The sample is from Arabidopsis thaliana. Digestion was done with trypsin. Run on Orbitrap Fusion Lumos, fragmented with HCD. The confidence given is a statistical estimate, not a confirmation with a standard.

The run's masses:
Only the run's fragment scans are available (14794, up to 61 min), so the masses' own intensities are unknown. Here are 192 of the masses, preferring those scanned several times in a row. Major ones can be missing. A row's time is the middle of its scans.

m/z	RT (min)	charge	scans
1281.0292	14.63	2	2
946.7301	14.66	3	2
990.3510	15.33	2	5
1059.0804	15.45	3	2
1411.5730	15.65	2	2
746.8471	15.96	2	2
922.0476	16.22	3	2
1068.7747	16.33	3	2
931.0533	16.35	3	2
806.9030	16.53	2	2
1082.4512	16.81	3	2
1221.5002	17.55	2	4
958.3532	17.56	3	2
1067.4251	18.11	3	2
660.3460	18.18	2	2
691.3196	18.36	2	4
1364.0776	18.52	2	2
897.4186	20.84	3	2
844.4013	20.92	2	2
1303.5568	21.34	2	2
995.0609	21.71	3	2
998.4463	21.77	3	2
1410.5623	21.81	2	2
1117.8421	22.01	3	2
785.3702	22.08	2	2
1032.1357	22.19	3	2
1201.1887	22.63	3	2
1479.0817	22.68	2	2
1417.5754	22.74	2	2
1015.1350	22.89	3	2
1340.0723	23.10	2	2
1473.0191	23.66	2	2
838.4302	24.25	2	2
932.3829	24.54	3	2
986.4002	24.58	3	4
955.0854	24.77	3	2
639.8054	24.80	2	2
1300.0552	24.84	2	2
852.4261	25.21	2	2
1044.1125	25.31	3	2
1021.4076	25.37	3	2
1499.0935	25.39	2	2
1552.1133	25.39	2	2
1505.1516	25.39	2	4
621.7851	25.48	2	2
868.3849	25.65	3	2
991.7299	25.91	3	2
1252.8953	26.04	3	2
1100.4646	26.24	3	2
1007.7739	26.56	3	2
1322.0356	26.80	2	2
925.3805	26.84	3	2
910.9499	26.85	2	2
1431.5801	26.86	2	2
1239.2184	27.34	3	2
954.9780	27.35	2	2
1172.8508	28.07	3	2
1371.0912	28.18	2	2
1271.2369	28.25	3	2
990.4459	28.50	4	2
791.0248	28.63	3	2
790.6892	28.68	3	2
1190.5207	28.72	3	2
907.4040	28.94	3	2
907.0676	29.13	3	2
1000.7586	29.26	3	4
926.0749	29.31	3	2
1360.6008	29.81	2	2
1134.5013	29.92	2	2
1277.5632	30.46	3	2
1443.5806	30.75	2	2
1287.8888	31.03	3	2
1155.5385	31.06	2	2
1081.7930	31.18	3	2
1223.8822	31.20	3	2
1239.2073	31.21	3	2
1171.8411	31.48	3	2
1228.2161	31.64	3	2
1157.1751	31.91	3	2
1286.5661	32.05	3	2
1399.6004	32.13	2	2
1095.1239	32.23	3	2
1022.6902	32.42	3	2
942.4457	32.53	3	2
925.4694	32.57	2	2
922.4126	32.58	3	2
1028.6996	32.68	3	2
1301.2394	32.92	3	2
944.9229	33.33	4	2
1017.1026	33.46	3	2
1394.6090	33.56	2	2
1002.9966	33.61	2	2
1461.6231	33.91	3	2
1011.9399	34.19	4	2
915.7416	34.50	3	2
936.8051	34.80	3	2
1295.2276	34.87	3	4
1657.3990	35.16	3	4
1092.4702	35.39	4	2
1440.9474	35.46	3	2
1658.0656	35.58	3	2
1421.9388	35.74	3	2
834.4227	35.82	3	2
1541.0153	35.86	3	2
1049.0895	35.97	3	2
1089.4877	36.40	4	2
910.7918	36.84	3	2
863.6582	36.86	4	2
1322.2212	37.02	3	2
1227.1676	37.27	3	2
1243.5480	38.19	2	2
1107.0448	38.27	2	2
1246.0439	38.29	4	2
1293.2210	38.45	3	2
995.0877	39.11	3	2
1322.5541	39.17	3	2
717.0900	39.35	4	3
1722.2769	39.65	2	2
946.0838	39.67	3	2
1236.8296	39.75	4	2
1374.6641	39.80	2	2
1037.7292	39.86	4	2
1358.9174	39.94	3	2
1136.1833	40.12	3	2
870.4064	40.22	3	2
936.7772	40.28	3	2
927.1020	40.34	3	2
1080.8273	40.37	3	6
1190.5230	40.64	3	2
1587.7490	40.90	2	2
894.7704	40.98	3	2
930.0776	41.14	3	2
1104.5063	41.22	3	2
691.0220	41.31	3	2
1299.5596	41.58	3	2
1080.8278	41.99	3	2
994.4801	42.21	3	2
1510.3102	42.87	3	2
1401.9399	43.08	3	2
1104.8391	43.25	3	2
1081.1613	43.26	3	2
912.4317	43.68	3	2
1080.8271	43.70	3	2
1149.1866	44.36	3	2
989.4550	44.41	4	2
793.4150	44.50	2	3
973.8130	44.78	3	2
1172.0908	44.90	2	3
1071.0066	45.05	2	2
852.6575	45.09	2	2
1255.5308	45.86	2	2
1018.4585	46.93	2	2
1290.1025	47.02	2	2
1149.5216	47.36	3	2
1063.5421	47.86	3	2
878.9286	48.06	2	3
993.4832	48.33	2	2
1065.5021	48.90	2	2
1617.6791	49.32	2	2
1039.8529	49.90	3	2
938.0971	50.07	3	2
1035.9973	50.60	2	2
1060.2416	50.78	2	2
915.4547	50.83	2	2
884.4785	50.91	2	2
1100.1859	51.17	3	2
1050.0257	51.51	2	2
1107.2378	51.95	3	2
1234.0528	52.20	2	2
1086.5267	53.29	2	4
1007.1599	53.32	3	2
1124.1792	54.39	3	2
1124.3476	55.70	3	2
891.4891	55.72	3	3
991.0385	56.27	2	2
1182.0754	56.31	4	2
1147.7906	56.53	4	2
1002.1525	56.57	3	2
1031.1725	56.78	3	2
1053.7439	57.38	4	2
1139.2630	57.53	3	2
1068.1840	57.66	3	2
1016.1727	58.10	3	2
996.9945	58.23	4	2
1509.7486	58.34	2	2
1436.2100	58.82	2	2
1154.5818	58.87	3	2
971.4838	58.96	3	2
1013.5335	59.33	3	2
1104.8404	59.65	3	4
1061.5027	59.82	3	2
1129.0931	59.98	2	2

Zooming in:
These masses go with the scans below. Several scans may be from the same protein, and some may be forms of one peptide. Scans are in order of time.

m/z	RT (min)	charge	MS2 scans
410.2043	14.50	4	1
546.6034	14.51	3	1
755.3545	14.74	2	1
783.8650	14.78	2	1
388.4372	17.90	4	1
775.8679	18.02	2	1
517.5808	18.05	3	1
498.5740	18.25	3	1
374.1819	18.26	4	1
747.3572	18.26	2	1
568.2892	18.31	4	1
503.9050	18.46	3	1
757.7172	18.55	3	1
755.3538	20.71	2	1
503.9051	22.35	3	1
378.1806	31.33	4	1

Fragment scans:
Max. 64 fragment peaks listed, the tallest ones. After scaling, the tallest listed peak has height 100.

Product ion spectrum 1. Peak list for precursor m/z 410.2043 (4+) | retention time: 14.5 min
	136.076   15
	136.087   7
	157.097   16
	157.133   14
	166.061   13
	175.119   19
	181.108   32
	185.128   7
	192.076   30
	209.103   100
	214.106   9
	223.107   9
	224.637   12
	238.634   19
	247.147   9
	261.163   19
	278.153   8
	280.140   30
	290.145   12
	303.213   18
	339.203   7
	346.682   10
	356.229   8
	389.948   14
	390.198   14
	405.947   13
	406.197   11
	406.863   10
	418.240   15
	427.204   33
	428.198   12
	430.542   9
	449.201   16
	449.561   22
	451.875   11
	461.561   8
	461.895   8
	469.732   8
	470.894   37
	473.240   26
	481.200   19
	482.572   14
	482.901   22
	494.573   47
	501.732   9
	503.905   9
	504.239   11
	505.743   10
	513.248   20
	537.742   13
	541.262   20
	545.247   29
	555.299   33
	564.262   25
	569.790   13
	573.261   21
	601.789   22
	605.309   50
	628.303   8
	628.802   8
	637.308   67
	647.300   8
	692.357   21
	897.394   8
Interpretation: not identified

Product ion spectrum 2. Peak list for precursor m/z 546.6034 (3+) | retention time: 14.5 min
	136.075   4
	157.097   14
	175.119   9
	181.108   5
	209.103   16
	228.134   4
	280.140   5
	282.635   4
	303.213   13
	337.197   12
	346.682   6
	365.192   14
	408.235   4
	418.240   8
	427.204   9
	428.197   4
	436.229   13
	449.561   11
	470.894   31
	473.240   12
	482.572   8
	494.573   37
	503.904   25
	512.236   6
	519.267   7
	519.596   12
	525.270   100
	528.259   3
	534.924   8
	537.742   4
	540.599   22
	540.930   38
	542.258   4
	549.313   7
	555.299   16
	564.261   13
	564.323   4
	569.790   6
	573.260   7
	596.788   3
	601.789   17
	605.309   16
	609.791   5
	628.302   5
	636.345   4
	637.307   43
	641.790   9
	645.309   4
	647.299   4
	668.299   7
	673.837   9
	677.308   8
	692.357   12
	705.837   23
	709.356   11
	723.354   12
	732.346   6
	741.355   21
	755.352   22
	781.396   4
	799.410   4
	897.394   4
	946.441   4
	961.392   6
Interpretation: unknown

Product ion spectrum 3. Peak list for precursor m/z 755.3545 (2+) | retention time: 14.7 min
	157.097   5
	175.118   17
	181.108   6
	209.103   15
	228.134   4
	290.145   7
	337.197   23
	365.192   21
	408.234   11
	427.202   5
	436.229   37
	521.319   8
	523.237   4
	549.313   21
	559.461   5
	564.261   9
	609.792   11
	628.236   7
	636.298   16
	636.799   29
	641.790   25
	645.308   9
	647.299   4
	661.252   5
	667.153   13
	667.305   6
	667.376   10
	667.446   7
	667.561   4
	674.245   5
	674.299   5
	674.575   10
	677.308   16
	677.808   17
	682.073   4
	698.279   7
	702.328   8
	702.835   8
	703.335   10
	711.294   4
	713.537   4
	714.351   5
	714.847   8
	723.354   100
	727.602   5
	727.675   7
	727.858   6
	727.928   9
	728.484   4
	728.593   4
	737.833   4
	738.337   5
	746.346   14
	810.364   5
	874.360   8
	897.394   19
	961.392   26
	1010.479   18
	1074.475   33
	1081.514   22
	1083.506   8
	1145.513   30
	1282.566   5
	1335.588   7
Interpretation: GVAHALSYM[+15.9949]HHDR (prob. 0.99)
Assignments:
y1 175.118
y2 290.145
y3 427.202
y4 564.261
y5 711.294
y6 874.360
y7 961.392
y8 1074.475
y9 1145.513
y10 1282.566
y10^2+ 641.790
y11^2+ 677.308
b2 157.097
b3 228.134
b4 365.192
b5 436.229
b6 549.313
b10 1083.506
b12 1335.588
y5-CH4SO 647.299
y6-CH4SO 810.364
y7-CH4SO 897.394
y8-CH4SO 1010.479
y9-CH4SO 1081.514
y10-CH4SO^2+ 609.792
y11-CH4SO^2+ 645.308
a4 337.197
a5 408.234
a6 521.319
precursor-CH4SO^2+ 723.354
precursor-H2O^2+ 746.346
y11^2+ isotope 677.808

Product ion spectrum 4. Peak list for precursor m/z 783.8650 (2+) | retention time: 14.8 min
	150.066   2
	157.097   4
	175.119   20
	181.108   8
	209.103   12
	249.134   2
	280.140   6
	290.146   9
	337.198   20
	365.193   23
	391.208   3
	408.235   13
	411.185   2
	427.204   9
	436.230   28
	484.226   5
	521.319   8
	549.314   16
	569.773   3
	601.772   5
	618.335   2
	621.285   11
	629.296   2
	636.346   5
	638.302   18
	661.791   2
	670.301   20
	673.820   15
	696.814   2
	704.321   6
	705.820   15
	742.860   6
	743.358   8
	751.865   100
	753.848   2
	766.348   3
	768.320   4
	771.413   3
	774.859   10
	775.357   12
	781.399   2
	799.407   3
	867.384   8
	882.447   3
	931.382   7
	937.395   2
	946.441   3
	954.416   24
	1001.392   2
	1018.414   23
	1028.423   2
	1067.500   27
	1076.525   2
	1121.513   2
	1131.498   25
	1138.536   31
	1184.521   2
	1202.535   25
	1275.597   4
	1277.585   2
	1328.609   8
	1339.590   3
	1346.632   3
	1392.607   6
Interpretation: GVAHALSYM[+15.9949]HH[+57.0215]DR (prob. 0.40) or GVAHALSYM[+15.9949]H[+57.0215]HDR (prob. 0.35) or another sequence or form (prob. 0.25)
Assignments, assuming the first:
y1 175.119
y2 290.146
y3 484.226
y4 621.285
y5 768.320
y6 931.382
y7 1018.414
y8 1131.498
y9 1202.535
y9^2+ 601.772
y10 1339.590
y10^2+ 670.301
y11^2+ 705.820
b2 157.097
b4 365.193
b5 436.230
b6 549.314
b7 636.346
b8 799.407
b9 946.441
b11 1277.585
b12 1392.607
b12^2+ 696.814
y5-CH4SO 704.321
y6-CH4SO 867.384
y7-CH4SO 954.416
y7-NH3 1001.392
y8-CH4SO 1067.500
y9-CH4SO 1138.536
y9-H2O 1184.521
y9-CH4SO^2+ 569.773
y10-CH4SO 1275.597
y10-CH4SO^2+ 638.302
y10-NH3^2+ 661.791
y11-CH4SO 1346.632
y11-CH4SO^2+ 673.820
b7-H2O 618.335
b8-H2O 781.399
b9-CH4SO 882.447
b12-CH4SO 1328.609
a4 337.198
a5 408.235
a6 521.319
a8 771.413
precursor-CH4SO^2+ 751.865
precursor-H2O^2+ 774.859
precursor-NH3^2+ 775.357
AH-CO internal 181.108
AH internal 209.103
AHA internal 280.140

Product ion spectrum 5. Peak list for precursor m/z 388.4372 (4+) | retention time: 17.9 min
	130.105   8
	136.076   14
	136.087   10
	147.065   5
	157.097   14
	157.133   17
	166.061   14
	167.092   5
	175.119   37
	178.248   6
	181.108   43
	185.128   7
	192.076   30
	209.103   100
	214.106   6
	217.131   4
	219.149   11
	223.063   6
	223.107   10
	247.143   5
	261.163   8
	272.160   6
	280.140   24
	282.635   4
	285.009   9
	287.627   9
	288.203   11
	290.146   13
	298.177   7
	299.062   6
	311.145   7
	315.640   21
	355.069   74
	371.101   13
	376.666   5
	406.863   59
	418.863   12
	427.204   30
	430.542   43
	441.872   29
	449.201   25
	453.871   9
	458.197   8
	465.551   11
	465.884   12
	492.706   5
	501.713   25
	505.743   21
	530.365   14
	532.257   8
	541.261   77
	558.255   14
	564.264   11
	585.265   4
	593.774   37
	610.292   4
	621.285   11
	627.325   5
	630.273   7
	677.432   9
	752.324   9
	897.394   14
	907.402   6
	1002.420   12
Interpretation: GVAHALSYM[+57.0215]HHDR (prob. 0.40) or GVAHALSYMH[+57.0215]HDR (prob. 0.35) or another sequence or form (prob. 0.25)
Assignments, assuming the first:
y1 175.119
y2 290.146
y3 427.204
y3^2+ 214.106
y4 564.264
y4^2+ 282.635
y5 752.324
y5^2+ 376.666
y6^2+ 458.197
y7 1002.420
y7^2+ 501.713
y8^2+ 558.255
y9^2+ 593.774
y10^3+ 441.872
y11^3+ 465.551
b2 157.097
y7-H2O^2+ 492.706
y9-NH3^2+ 585.265
ALS internal 272.160
AHA internal 280.140
Imm-Y 136.076
y11^3+ isotope 465.884

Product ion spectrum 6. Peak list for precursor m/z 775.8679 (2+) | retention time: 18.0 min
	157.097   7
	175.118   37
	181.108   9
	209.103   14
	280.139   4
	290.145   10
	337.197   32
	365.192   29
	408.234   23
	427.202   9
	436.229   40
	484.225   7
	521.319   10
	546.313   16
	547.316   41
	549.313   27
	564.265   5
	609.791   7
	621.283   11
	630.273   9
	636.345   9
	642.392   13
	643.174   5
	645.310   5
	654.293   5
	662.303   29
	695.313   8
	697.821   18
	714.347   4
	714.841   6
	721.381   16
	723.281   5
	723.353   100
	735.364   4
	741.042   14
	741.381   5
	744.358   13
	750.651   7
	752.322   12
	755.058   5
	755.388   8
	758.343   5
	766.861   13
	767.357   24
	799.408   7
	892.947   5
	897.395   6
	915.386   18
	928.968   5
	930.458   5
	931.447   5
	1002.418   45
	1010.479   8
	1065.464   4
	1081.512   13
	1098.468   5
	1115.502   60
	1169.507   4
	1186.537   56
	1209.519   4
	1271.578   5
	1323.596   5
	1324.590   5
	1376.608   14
Interpretation: GVAHALSYMHH[+57.0215]DR (prob. 0.35) or GVAHALSYMH[+57.0215]HDR (prob. 0.30) or another sequence or form (prob. 0.35)
Assignments, assuming the first:
y1 175.118
y2 290.145
y3 484.225
y4 621.283
y5 752.322
y6 915.386
y7 1002.418
y8 1115.502
y9 1186.537
y10 1323.596
y10^2+ 662.303
y11^2+ 697.821
b2 157.097
b4 365.192
b5 436.229
b6 549.313
b7 636.345
b8 799.408
b12 1376.608
y8-NH3 1098.468
y9-NH3 1169.507
a4 337.197
a5 408.234
a6 521.319
precursor-H2O^2+ 766.861
precursor-NH3^2+ 767.357
AH-CO internal 181.108
AH internal 209.103
AHA internal 280.139
y10 isotope 1324.590

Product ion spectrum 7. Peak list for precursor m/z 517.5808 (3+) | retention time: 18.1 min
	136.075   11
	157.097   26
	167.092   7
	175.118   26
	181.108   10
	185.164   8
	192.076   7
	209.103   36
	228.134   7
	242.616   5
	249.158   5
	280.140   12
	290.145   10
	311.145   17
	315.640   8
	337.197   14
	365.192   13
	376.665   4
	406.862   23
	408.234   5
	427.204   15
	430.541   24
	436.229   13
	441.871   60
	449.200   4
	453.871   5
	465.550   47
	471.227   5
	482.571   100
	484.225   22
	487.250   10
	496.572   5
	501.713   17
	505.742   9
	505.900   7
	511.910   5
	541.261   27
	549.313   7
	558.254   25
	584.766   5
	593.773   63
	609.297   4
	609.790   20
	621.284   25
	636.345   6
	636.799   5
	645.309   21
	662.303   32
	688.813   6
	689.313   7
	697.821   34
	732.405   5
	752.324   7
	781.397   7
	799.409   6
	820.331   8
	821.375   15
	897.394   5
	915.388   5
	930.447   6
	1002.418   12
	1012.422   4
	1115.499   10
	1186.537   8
Compared with scan 3, the neutral mass is about 41.03 Da heavier. The peaks in common include that scan's b2, b3, b4, b5, b6, y1 and y2. Moved by the same mass: scan 3's y5 to 752.324, y6 to 915.388, y7 to 1002.418, y8 to 1115.499, y9 to 1186.537.
Interpretation: GVAHALSYMHH[+57.0215]DR (prob. 0.55) or GVAHALSYMH[+57.0215]HDR (prob. 0.15) or another sequence or form (prob. 0.30)
Assignments, assuming the first:
y1 175.118
y2 290.145
y3 484.225
y3^2+ 242.616
y4 621.284
y4^2+ 311.145
y5 752.324
y5^2+ 376.665
y6 915.388
y7 1002.418
y7^2+ 501.713
y8 1115.499
y8^2+ 558.254
y9 1186.537
y9^2+ 593.773
y10^2+ 662.303
y10^3+ 441.871
y11^2+ 697.821
y11^3+ 465.550
b2 157.097
b3 228.134
b4 365.192
b5 436.229
b6 549.313
b7 636.345
b8 799.409
b9 930.447
b12^2+ 688.813
y9-H2O^2+ 584.766
y11-NH3^2+ 689.313
b8-H2O 781.397
a4 337.197
a5 408.234
AH-CO internal 181.108
AH internal 209.103
AHA internal 280.140
Imm-Y 136.075

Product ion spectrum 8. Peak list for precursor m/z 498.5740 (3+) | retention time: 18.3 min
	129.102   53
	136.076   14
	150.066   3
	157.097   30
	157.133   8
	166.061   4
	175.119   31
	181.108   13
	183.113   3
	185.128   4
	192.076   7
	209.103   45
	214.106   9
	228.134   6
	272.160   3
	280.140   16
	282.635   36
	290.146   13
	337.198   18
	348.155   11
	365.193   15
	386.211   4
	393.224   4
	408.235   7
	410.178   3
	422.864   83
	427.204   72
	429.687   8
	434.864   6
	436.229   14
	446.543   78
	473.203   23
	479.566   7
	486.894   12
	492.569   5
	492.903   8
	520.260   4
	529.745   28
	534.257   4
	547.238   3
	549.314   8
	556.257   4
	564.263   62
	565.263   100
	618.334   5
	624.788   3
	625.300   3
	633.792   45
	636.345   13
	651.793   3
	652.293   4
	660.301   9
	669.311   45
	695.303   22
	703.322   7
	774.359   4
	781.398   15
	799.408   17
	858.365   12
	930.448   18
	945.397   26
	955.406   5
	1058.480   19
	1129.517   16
Relative to scan 3, this peptide measures about 15.99 Da lighter. Shared peaks include scan 3's b3, b4, b5, b6, y1, y2, y3 and y4. Shifted by that mass: that scan's y5 to 695.303, y6 to 858.365, y7 to 945.397, y8 to 1058.480, y9 to 1129.517.
Interpretation: GVAHALSYMHHDR (prob. 0.99)
Assignments:
y1 175.119
y2 290.146
y3 427.204
y3^2+ 214.106
y4 564.263
y4^2+ 282.635
y5 695.303
y5^2+ 348.155
y6 858.365
y6^2+ 429.687
y7 945.397
y7^2+ 473.203
y8 1058.480
y8^2+ 529.745
y9 1129.517
y9^2+ 565.263
y10^2+ 633.792
y10^3+ 422.864
y11^2+ 669.311
y11^3+ 446.543
y12^3+ 479.566
b2 157.097
b3 228.134
b4 365.193
b5 436.229
b6 549.314
b7 636.345
b8 799.408
b9 930.448
b10^2+ 534.257
b12^2+ 660.301
y3-NH3 410.178
y4-NH3 547.238
y9-H2O^2+ 556.257
y10-H2O^2+ 624.788
b7-H2O 618.334
b8-H2O 781.398
a2 129.102
a4 337.198
a5 408.235
precursor-H2O^3+ 492.569
AL-CO internal 157.133
AH-CO internal 181.108
AL internal 185.128
AH internal 209.103
ALS internal 272.160
AHA internal 280.140
AHAL internal 393.224
Imm-Y 136.076
precursor-H2O^3+ isotope 492.903

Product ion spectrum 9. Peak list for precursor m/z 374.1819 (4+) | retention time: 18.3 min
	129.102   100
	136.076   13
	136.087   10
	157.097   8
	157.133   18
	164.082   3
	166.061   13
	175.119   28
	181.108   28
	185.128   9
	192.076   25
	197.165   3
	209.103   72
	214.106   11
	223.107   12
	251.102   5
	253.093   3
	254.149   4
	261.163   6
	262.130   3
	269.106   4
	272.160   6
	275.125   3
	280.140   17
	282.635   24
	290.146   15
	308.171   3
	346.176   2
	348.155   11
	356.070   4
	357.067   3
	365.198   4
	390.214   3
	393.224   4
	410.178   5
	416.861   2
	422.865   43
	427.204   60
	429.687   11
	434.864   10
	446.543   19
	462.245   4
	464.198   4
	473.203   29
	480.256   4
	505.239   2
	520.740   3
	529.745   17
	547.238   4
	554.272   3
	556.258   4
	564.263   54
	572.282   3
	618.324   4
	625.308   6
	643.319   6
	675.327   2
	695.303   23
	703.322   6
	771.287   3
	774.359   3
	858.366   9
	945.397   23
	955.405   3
Same neutral mass as scan 8, at another charge and at about the same time. Shared peaks include scan 8's y5^2+, y6, y6^2+, y7, y7^2+, y8^2+, y10^3+ and y11^3+.
Interpretation: GVAHALSYMHHDR (prob. 0.99)
Assignments:
y1 175.119
y2 290.146
y3 427.204
y3^2+ 214.106
y4 564.263
y4^2+ 282.635
y5 695.303
y5^2+ 348.155
y6 858.366
y6^2+ 429.687
y7 945.397
y7^2+ 473.203
y8^2+ 529.745
y10^3+ 422.865
y11^3+ 446.543
b2 157.097
y3-NH3 410.178
y4-NH3 547.238
y7-H2O^2+ 464.198
y8-H2O^2+ 520.740
y9-H2O^2+ 556.258
a2 129.102
AL-CO internal 157.133
AH-CO internal 181.108
AL internal 185.128
AH internal 209.103
SY-CO internal 223.107
SY internal 251.102
HD internal 253.093
ALS-H2O internal 254.149
MH internal 269.106
ALS internal 272.160
HH internal 275.125
AHA internal 280.140
VAH internal 308.171
AHAL internal 393.224
Imm-Y 136.076

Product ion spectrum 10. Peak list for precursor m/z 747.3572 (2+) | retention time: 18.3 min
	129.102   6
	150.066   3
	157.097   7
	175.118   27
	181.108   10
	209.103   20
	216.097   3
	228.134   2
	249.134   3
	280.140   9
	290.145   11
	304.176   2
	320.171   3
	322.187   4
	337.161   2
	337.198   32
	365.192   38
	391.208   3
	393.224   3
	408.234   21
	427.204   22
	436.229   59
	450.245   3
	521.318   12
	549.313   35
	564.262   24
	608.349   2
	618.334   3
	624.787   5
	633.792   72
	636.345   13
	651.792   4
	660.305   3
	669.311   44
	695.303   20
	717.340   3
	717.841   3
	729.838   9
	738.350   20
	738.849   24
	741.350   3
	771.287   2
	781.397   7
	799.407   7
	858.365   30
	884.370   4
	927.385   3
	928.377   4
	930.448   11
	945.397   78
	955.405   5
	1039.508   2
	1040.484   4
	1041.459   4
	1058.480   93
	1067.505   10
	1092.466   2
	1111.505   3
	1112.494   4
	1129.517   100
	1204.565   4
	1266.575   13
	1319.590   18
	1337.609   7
Same neutral mass as scan 8, at another charge and at about the same time. Recurring here: scan 8's y4, y5, y6, y7, y8, y9, y10^2+ and y11^2+.
Interpretation: GVAHALSYMHHDR (prob. 0.99)
Assignments:
y1 175.118
y2 290.145
y3 427.204
y4 564.262
y5 695.303
y6 858.365
y7 945.397
y8 1058.480
y9 1129.517
y10 1266.575
y10^2+ 633.792
y11 1337.609
y11^2+ 669.311
b2 157.097
b3 228.134
b4 365.192
b5 436.229
b6 549.313
b7 636.345
b8 799.407
b9 930.448
b10 1067.505
b11 1204.565
b12 1319.590
b12^2+ 660.305
y7-H2O 927.385
y7-NH3 928.377
y8-NH3 1041.459
y9-H2O 1111.505
y9-NH3 1112.494
y10-H2O^2+ 624.787
b7-H2O 618.334
b8-H2O 781.397
a2 129.102
a4 337.198
a5 408.234
a6 521.318
a7 608.349
a10 1039.508
precursor-H2O^2+ 738.350
AH-CO internal 181.108
AH internal 209.103
AHA internal 280.140
HAL internal 322.187
AHAL internal 393.224
precursor-H2O^2+ isotope 738.849

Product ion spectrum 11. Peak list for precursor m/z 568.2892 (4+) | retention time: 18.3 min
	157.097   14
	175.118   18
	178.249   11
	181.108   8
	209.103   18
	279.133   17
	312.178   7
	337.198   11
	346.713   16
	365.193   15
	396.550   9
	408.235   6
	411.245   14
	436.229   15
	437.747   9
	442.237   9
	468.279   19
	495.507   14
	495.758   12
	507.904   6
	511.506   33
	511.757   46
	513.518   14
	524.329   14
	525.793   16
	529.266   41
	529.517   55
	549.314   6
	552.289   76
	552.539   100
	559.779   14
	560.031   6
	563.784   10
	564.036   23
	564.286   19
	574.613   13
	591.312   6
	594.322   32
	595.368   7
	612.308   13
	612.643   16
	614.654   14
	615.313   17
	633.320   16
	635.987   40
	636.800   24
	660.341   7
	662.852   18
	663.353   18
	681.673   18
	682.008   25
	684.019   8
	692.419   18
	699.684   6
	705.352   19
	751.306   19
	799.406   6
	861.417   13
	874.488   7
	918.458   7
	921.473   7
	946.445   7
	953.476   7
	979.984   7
Against scan 3, the neutral mass is about 760.43 Da heavier. Shared peaks include that scan's b2, b4, b5, b6 and y1.
Interpretation: GVAHALSYM[+15.9949]HHDRSPAIVHR (prob. 0.99)
Assignments:
y1 175.118
y2 312.178
y3 411.245
y4 524.329
y5 595.368
y6 692.419
y6^2+ 346.713
y8^2+ 468.279
y9^2+ 525.793
y10^2+ 594.322
y10^3+ 396.550
y11^2+ 662.852
y11^3+ 442.237
y14^2+ 861.417
y14^3+ 574.613
y15^3+ 612.308
y16^2+ 953.476
y16^3+ 635.987
y17^3+ 681.673
y17^4+ 511.506
y18^3+ 705.352
y18^4+ 529.266
b2 157.097
b4 365.193
b5 436.229
b6 549.314
b8 799.406
b9 946.445
b18^2+ 979.984
y16-CH4SO^2+ 921.473
a4 337.198
a5 408.235
precursor-CH4SO^4+ 552.289
precursor-H2O^4+ 563.784
precursor-NH3^4+ 564.036
y17^4+ isotope 511.757
y18^4+ isotope 529.517
precursor-CH4SO^4+ isotope 552.539
precursor-NH3^4+ isotope 564.286
y15^3+ isotope 612.643
y11^2+ isotope 663.353
y17^3+ isotope 682.008

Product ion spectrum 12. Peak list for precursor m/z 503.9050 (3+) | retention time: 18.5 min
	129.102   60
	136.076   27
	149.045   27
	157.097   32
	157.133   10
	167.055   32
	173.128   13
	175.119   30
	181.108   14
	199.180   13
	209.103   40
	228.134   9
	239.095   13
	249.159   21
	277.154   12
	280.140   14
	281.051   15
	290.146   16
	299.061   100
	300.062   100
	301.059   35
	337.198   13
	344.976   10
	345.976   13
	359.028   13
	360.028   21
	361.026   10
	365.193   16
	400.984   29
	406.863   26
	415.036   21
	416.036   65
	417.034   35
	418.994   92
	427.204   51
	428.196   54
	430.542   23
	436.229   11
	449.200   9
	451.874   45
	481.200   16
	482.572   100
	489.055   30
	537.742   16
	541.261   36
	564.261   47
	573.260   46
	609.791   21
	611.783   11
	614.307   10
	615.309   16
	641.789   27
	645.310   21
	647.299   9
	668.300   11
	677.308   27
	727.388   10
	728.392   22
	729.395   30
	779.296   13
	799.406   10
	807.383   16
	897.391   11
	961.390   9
The same neutral mass as scan 3, in a different charge state, but 4 min later. Recurring here: that scan's b5, y1, y2, y3, y4, y7, y10^2+ and y11^2+.
Interpretation: GVAHALSYM[+15.9949]HHDR (prob. 0.99)
Assignments:
y1 175.119
y2 290.146
y3 427.204
y4 564.261
y7 961.390
y7^2+ 481.200
y8^2+ 537.742
y9^2+ 573.260
y10^2+ 641.789
y10^3+ 428.196
y11^2+ 677.308
y11^3+ 451.874
b2 157.097
b3 228.134
b4 365.193
b5 436.229
b8 799.406
b12^2+ 668.300
y5-CH4SO 647.299
y7-CH4SO 897.391
y7-CH4SO^2+ 449.200
y9-CH4SO^2+ 541.261
y10-CH4SO^2+ 609.791
y11-CH4SO^2+ 645.310
a2 129.102
a4 337.198
precursor-CH4SO^3+ 482.572
AHA internal 280.140
Imm-Y 136.076

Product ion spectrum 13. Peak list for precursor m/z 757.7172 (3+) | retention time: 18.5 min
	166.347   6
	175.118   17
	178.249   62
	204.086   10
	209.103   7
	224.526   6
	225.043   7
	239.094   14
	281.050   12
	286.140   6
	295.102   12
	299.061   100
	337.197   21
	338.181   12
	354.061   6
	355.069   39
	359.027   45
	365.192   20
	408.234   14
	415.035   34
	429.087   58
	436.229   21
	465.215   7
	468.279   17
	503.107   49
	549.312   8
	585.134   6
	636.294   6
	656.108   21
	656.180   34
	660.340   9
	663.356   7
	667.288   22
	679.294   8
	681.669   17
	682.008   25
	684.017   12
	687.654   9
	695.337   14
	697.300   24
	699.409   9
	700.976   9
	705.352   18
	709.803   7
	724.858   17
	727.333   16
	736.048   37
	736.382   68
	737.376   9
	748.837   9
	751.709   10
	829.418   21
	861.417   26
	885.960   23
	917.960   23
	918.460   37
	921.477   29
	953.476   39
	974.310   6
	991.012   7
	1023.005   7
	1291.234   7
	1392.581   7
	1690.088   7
Interpretation: GVAHALSYM[+15.9949]HHDRSPAIVHR with an M+1 precursor (prob. 0.85) or another sequence or form (prob. 0.15)
Assignments:
y1 175.118
y8^2+ 468.279
y14^2+ 861.417
y15^2+ 917.960
y16^2+ 953.476
y17^3+ 681.669
y18^3+ 705.352
b4 365.192
b5 436.229
b6 549.312
y14-CH4SO^2+ 829.418
y15-CH4SO^2+ 885.960
y16-CH4SO^2+ 921.477
a4 337.197
a5 408.234
precursor-CH4SO^3+ 736.048
precursor-NH3^3+ 751.709
y17^3+ isotope 682.008
precursor-CH4SO^3+ isotope 736.382
y15^2+ isotope 918.460

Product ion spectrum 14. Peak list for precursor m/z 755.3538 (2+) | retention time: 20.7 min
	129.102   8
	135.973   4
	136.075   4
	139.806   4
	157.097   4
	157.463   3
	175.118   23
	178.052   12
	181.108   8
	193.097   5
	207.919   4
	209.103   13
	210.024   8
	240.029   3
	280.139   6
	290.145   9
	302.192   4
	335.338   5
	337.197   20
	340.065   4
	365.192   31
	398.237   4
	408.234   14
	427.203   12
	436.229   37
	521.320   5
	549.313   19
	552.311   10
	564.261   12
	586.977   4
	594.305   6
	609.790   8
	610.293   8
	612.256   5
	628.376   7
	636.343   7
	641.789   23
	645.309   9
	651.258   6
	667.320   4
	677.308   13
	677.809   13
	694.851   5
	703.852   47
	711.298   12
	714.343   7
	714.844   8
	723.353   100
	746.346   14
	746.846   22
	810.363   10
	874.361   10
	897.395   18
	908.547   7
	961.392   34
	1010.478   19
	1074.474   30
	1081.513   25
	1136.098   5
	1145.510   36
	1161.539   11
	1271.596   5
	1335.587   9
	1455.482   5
Same neutral mass as scan 12, in a different charge state, but 2 min later. Recurring here: that scan's b5, y1, y2, y3, y4, y7, y10^2+ and y11^2+.
Interpretation: GVAHALSYM[+15.9949]HHDR (prob. 0.99)
Assignments:
y1 175.118
y2 290.145
y3 427.203
y4 564.261
y5 711.298
y6 874.361
y7 961.392
y8 1074.474
y9 1145.510
y10^2+ 641.789
y11^2+ 677.308
b2 157.097
b4 365.192
b5 436.229
b6 549.313
b7 636.343
b12 1335.587
y6-CH4SO 810.363
y7-CH4SO 897.395
y8-CH4SO 1010.478
y9-CH4SO 1081.513
y10-CH4SO^2+ 609.790
y11-CH4SO^2+ 645.309
a2 129.102
a4 337.197
a5 408.234
a6 521.320
precursor-CH4SO^2+ 723.353
precursor-H2O^2+ 746.346
precursor-NH3^2+ 746.846
AH-CO internal 181.108
AH internal 209.103
AHA internal 280.139
Imm-Y 136.075
y10-CH4SO^2+ isotope 610.293
y11^2+ isotope 677.809

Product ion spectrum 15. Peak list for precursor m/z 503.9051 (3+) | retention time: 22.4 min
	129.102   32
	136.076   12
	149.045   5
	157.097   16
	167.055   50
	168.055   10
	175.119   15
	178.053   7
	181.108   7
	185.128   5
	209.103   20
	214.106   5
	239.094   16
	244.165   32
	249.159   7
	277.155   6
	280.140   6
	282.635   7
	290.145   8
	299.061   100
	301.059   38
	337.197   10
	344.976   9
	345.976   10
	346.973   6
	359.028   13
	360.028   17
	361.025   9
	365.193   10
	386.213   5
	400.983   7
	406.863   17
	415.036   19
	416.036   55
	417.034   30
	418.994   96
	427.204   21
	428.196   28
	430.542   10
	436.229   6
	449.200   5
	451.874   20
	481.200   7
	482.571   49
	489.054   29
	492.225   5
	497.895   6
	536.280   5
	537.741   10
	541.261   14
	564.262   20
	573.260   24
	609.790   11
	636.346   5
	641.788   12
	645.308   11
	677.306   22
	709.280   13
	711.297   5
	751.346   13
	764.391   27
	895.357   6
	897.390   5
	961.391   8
Same precursor as scan 12, but 4 min later. Shared peaks include that scan's y7, y7^2+, y8^2+, y9^2+, y10^2+, y10^3+, y11^2+ and y11^3+.
Interpretation: GVAHALSYM[+15.9949]HHDR (prob. 0.99)
Assignments:
y1 175.119
y2 290.145
y3 427.204
y3^2+ 214.106
y4 564.262
y4^2+ 282.635
y5 711.297
y7 961.391
y7^2+ 481.200
y8^2+ 537.741
y9^2+ 573.260
y10^2+ 641.788
y10^3+ 428.196
y11^2+ 677.306
y11^3+ 451.874
b2 157.097
b4 365.193
b5 436.229
b7 636.346
y7-CH4SO 897.390
y7-CH4SO^2+ 449.200
y9-CH4SO^2+ 541.261
y10-CH4SO^2+ 609.790
y11-CH4SO^2+ 645.308
a2 129.102
a4 337.197
precursor-CH4SO^3+ 482.571
AHA internal 280.140
Imm-Y 136.076

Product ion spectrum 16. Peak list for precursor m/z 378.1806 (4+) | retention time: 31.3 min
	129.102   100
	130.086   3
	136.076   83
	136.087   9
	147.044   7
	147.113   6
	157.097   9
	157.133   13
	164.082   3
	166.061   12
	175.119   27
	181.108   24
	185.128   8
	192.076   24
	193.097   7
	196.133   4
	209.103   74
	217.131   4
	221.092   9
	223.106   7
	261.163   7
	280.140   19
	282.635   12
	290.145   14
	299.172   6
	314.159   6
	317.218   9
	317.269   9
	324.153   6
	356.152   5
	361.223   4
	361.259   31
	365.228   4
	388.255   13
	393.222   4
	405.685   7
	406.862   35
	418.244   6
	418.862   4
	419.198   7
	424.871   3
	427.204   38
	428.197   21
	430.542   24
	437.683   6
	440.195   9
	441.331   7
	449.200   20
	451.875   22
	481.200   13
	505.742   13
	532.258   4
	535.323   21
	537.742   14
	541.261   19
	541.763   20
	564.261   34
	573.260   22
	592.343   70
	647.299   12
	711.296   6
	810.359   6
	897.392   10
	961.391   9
Same neutral mass as scan 12, at another charge, but 13 min later. Shared peaks include that scan's y3, y4, y7, y7^2+, y8^2+, y9^2+, y10^3+ and y11^3+.
Interpretation: GVAHALSYM[+15.9949]HHDR (prob. 0.99)
Assignments:
y1 175.119
y2 290.145
y3 427.204
y4 564.261
y4^2+ 282.635
y5 711.296
y5^2+ 356.152
y6^2+ 437.683
y7 961.391
y7^2+ 481.200
y8^2+ 537.742
y9^2+ 573.260
y10^3+ 428.197
y11^3+ 451.875
b2 157.097
y5-CH4SO 647.299
y5-CH4SO^2+ 324.153
y6-CH4SO 810.359
y6-CH4SO^2+ 405.685
y7-CH4SO 897.392
y7-CH4SO^2+ 449.200
y8-CH4SO^2+ 505.742
y9-CH4SO^2+ 541.261
a2 129.102
AL-CO internal 157.133
AH-CO internal 181.108
AL internal 185.128
AH internal 209.103
AHA internal 280.140
AHAL internal 393.222
Imm-Y 136.076
y9-CH4SO^2+ isotope 541.763

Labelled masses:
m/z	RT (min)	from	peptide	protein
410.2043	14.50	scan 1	no label	-
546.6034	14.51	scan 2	no label	-
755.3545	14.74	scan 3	GVAHALSYM[+15.9949]HHDR	MIK2 (or a close relative)
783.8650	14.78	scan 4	GVAHALSYM[+15.9949]HH[+57.0215]DR (only a guess)	MIK2 (or a close relative), if the peptide is right
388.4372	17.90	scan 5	GVAHALSYM[+57.0215]HHDR (only a guess)	MIK2 (or a close relative), if the peptide is right
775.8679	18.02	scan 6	GVAHALSYMHH[+57.0215]DR (only a guess)	MIK2 (or a close relative), if the peptide is right
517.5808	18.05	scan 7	GVAHALSYMHH[+57.0215]DR (uncertain)	MIK2 (or a close relative), if the peptide is right
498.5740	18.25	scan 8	GVAHALSYMHHDR	MIK2 (or a close relative)
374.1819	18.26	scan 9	GVAHALSYMHHDR	MIK2 (or a close relative)
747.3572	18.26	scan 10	GVAHALSYMHHDR	MIK2 (or a close relative)
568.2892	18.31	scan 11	GVAHALSYM[+15.9949]HHDRSPAIVHR	MIK2
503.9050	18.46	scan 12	GVAHALSYM[+15.9949]HHDR	MIK2 (or a close relative)
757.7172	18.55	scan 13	GVAHALSYM[+15.9949]HHDRSPAIVHR with an M+1 precursor	MIK2
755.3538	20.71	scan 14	GVAHALSYM[+15.9949]HHDR	MIK2 (or a close relative)
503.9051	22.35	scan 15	GVAHALSYM[+15.9949]HHDR	MIK2 (or a close relative)
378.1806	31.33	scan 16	GVAHALSYM[+15.9949]HHDR	MIK2 (or a close relative)

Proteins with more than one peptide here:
- Scans 3, 8, 9, 10, 11, 12, 13, 14, 15 and 16: 2 peptides of MDIS1-interacting receptor like kinase 2 (MIK2, Q8VZG8). These scans cover residues 885-904 of its 1045 residues. 1 of the peptides could also come from a close relative. Scans 4, 5, 6 and 7 may belong here too.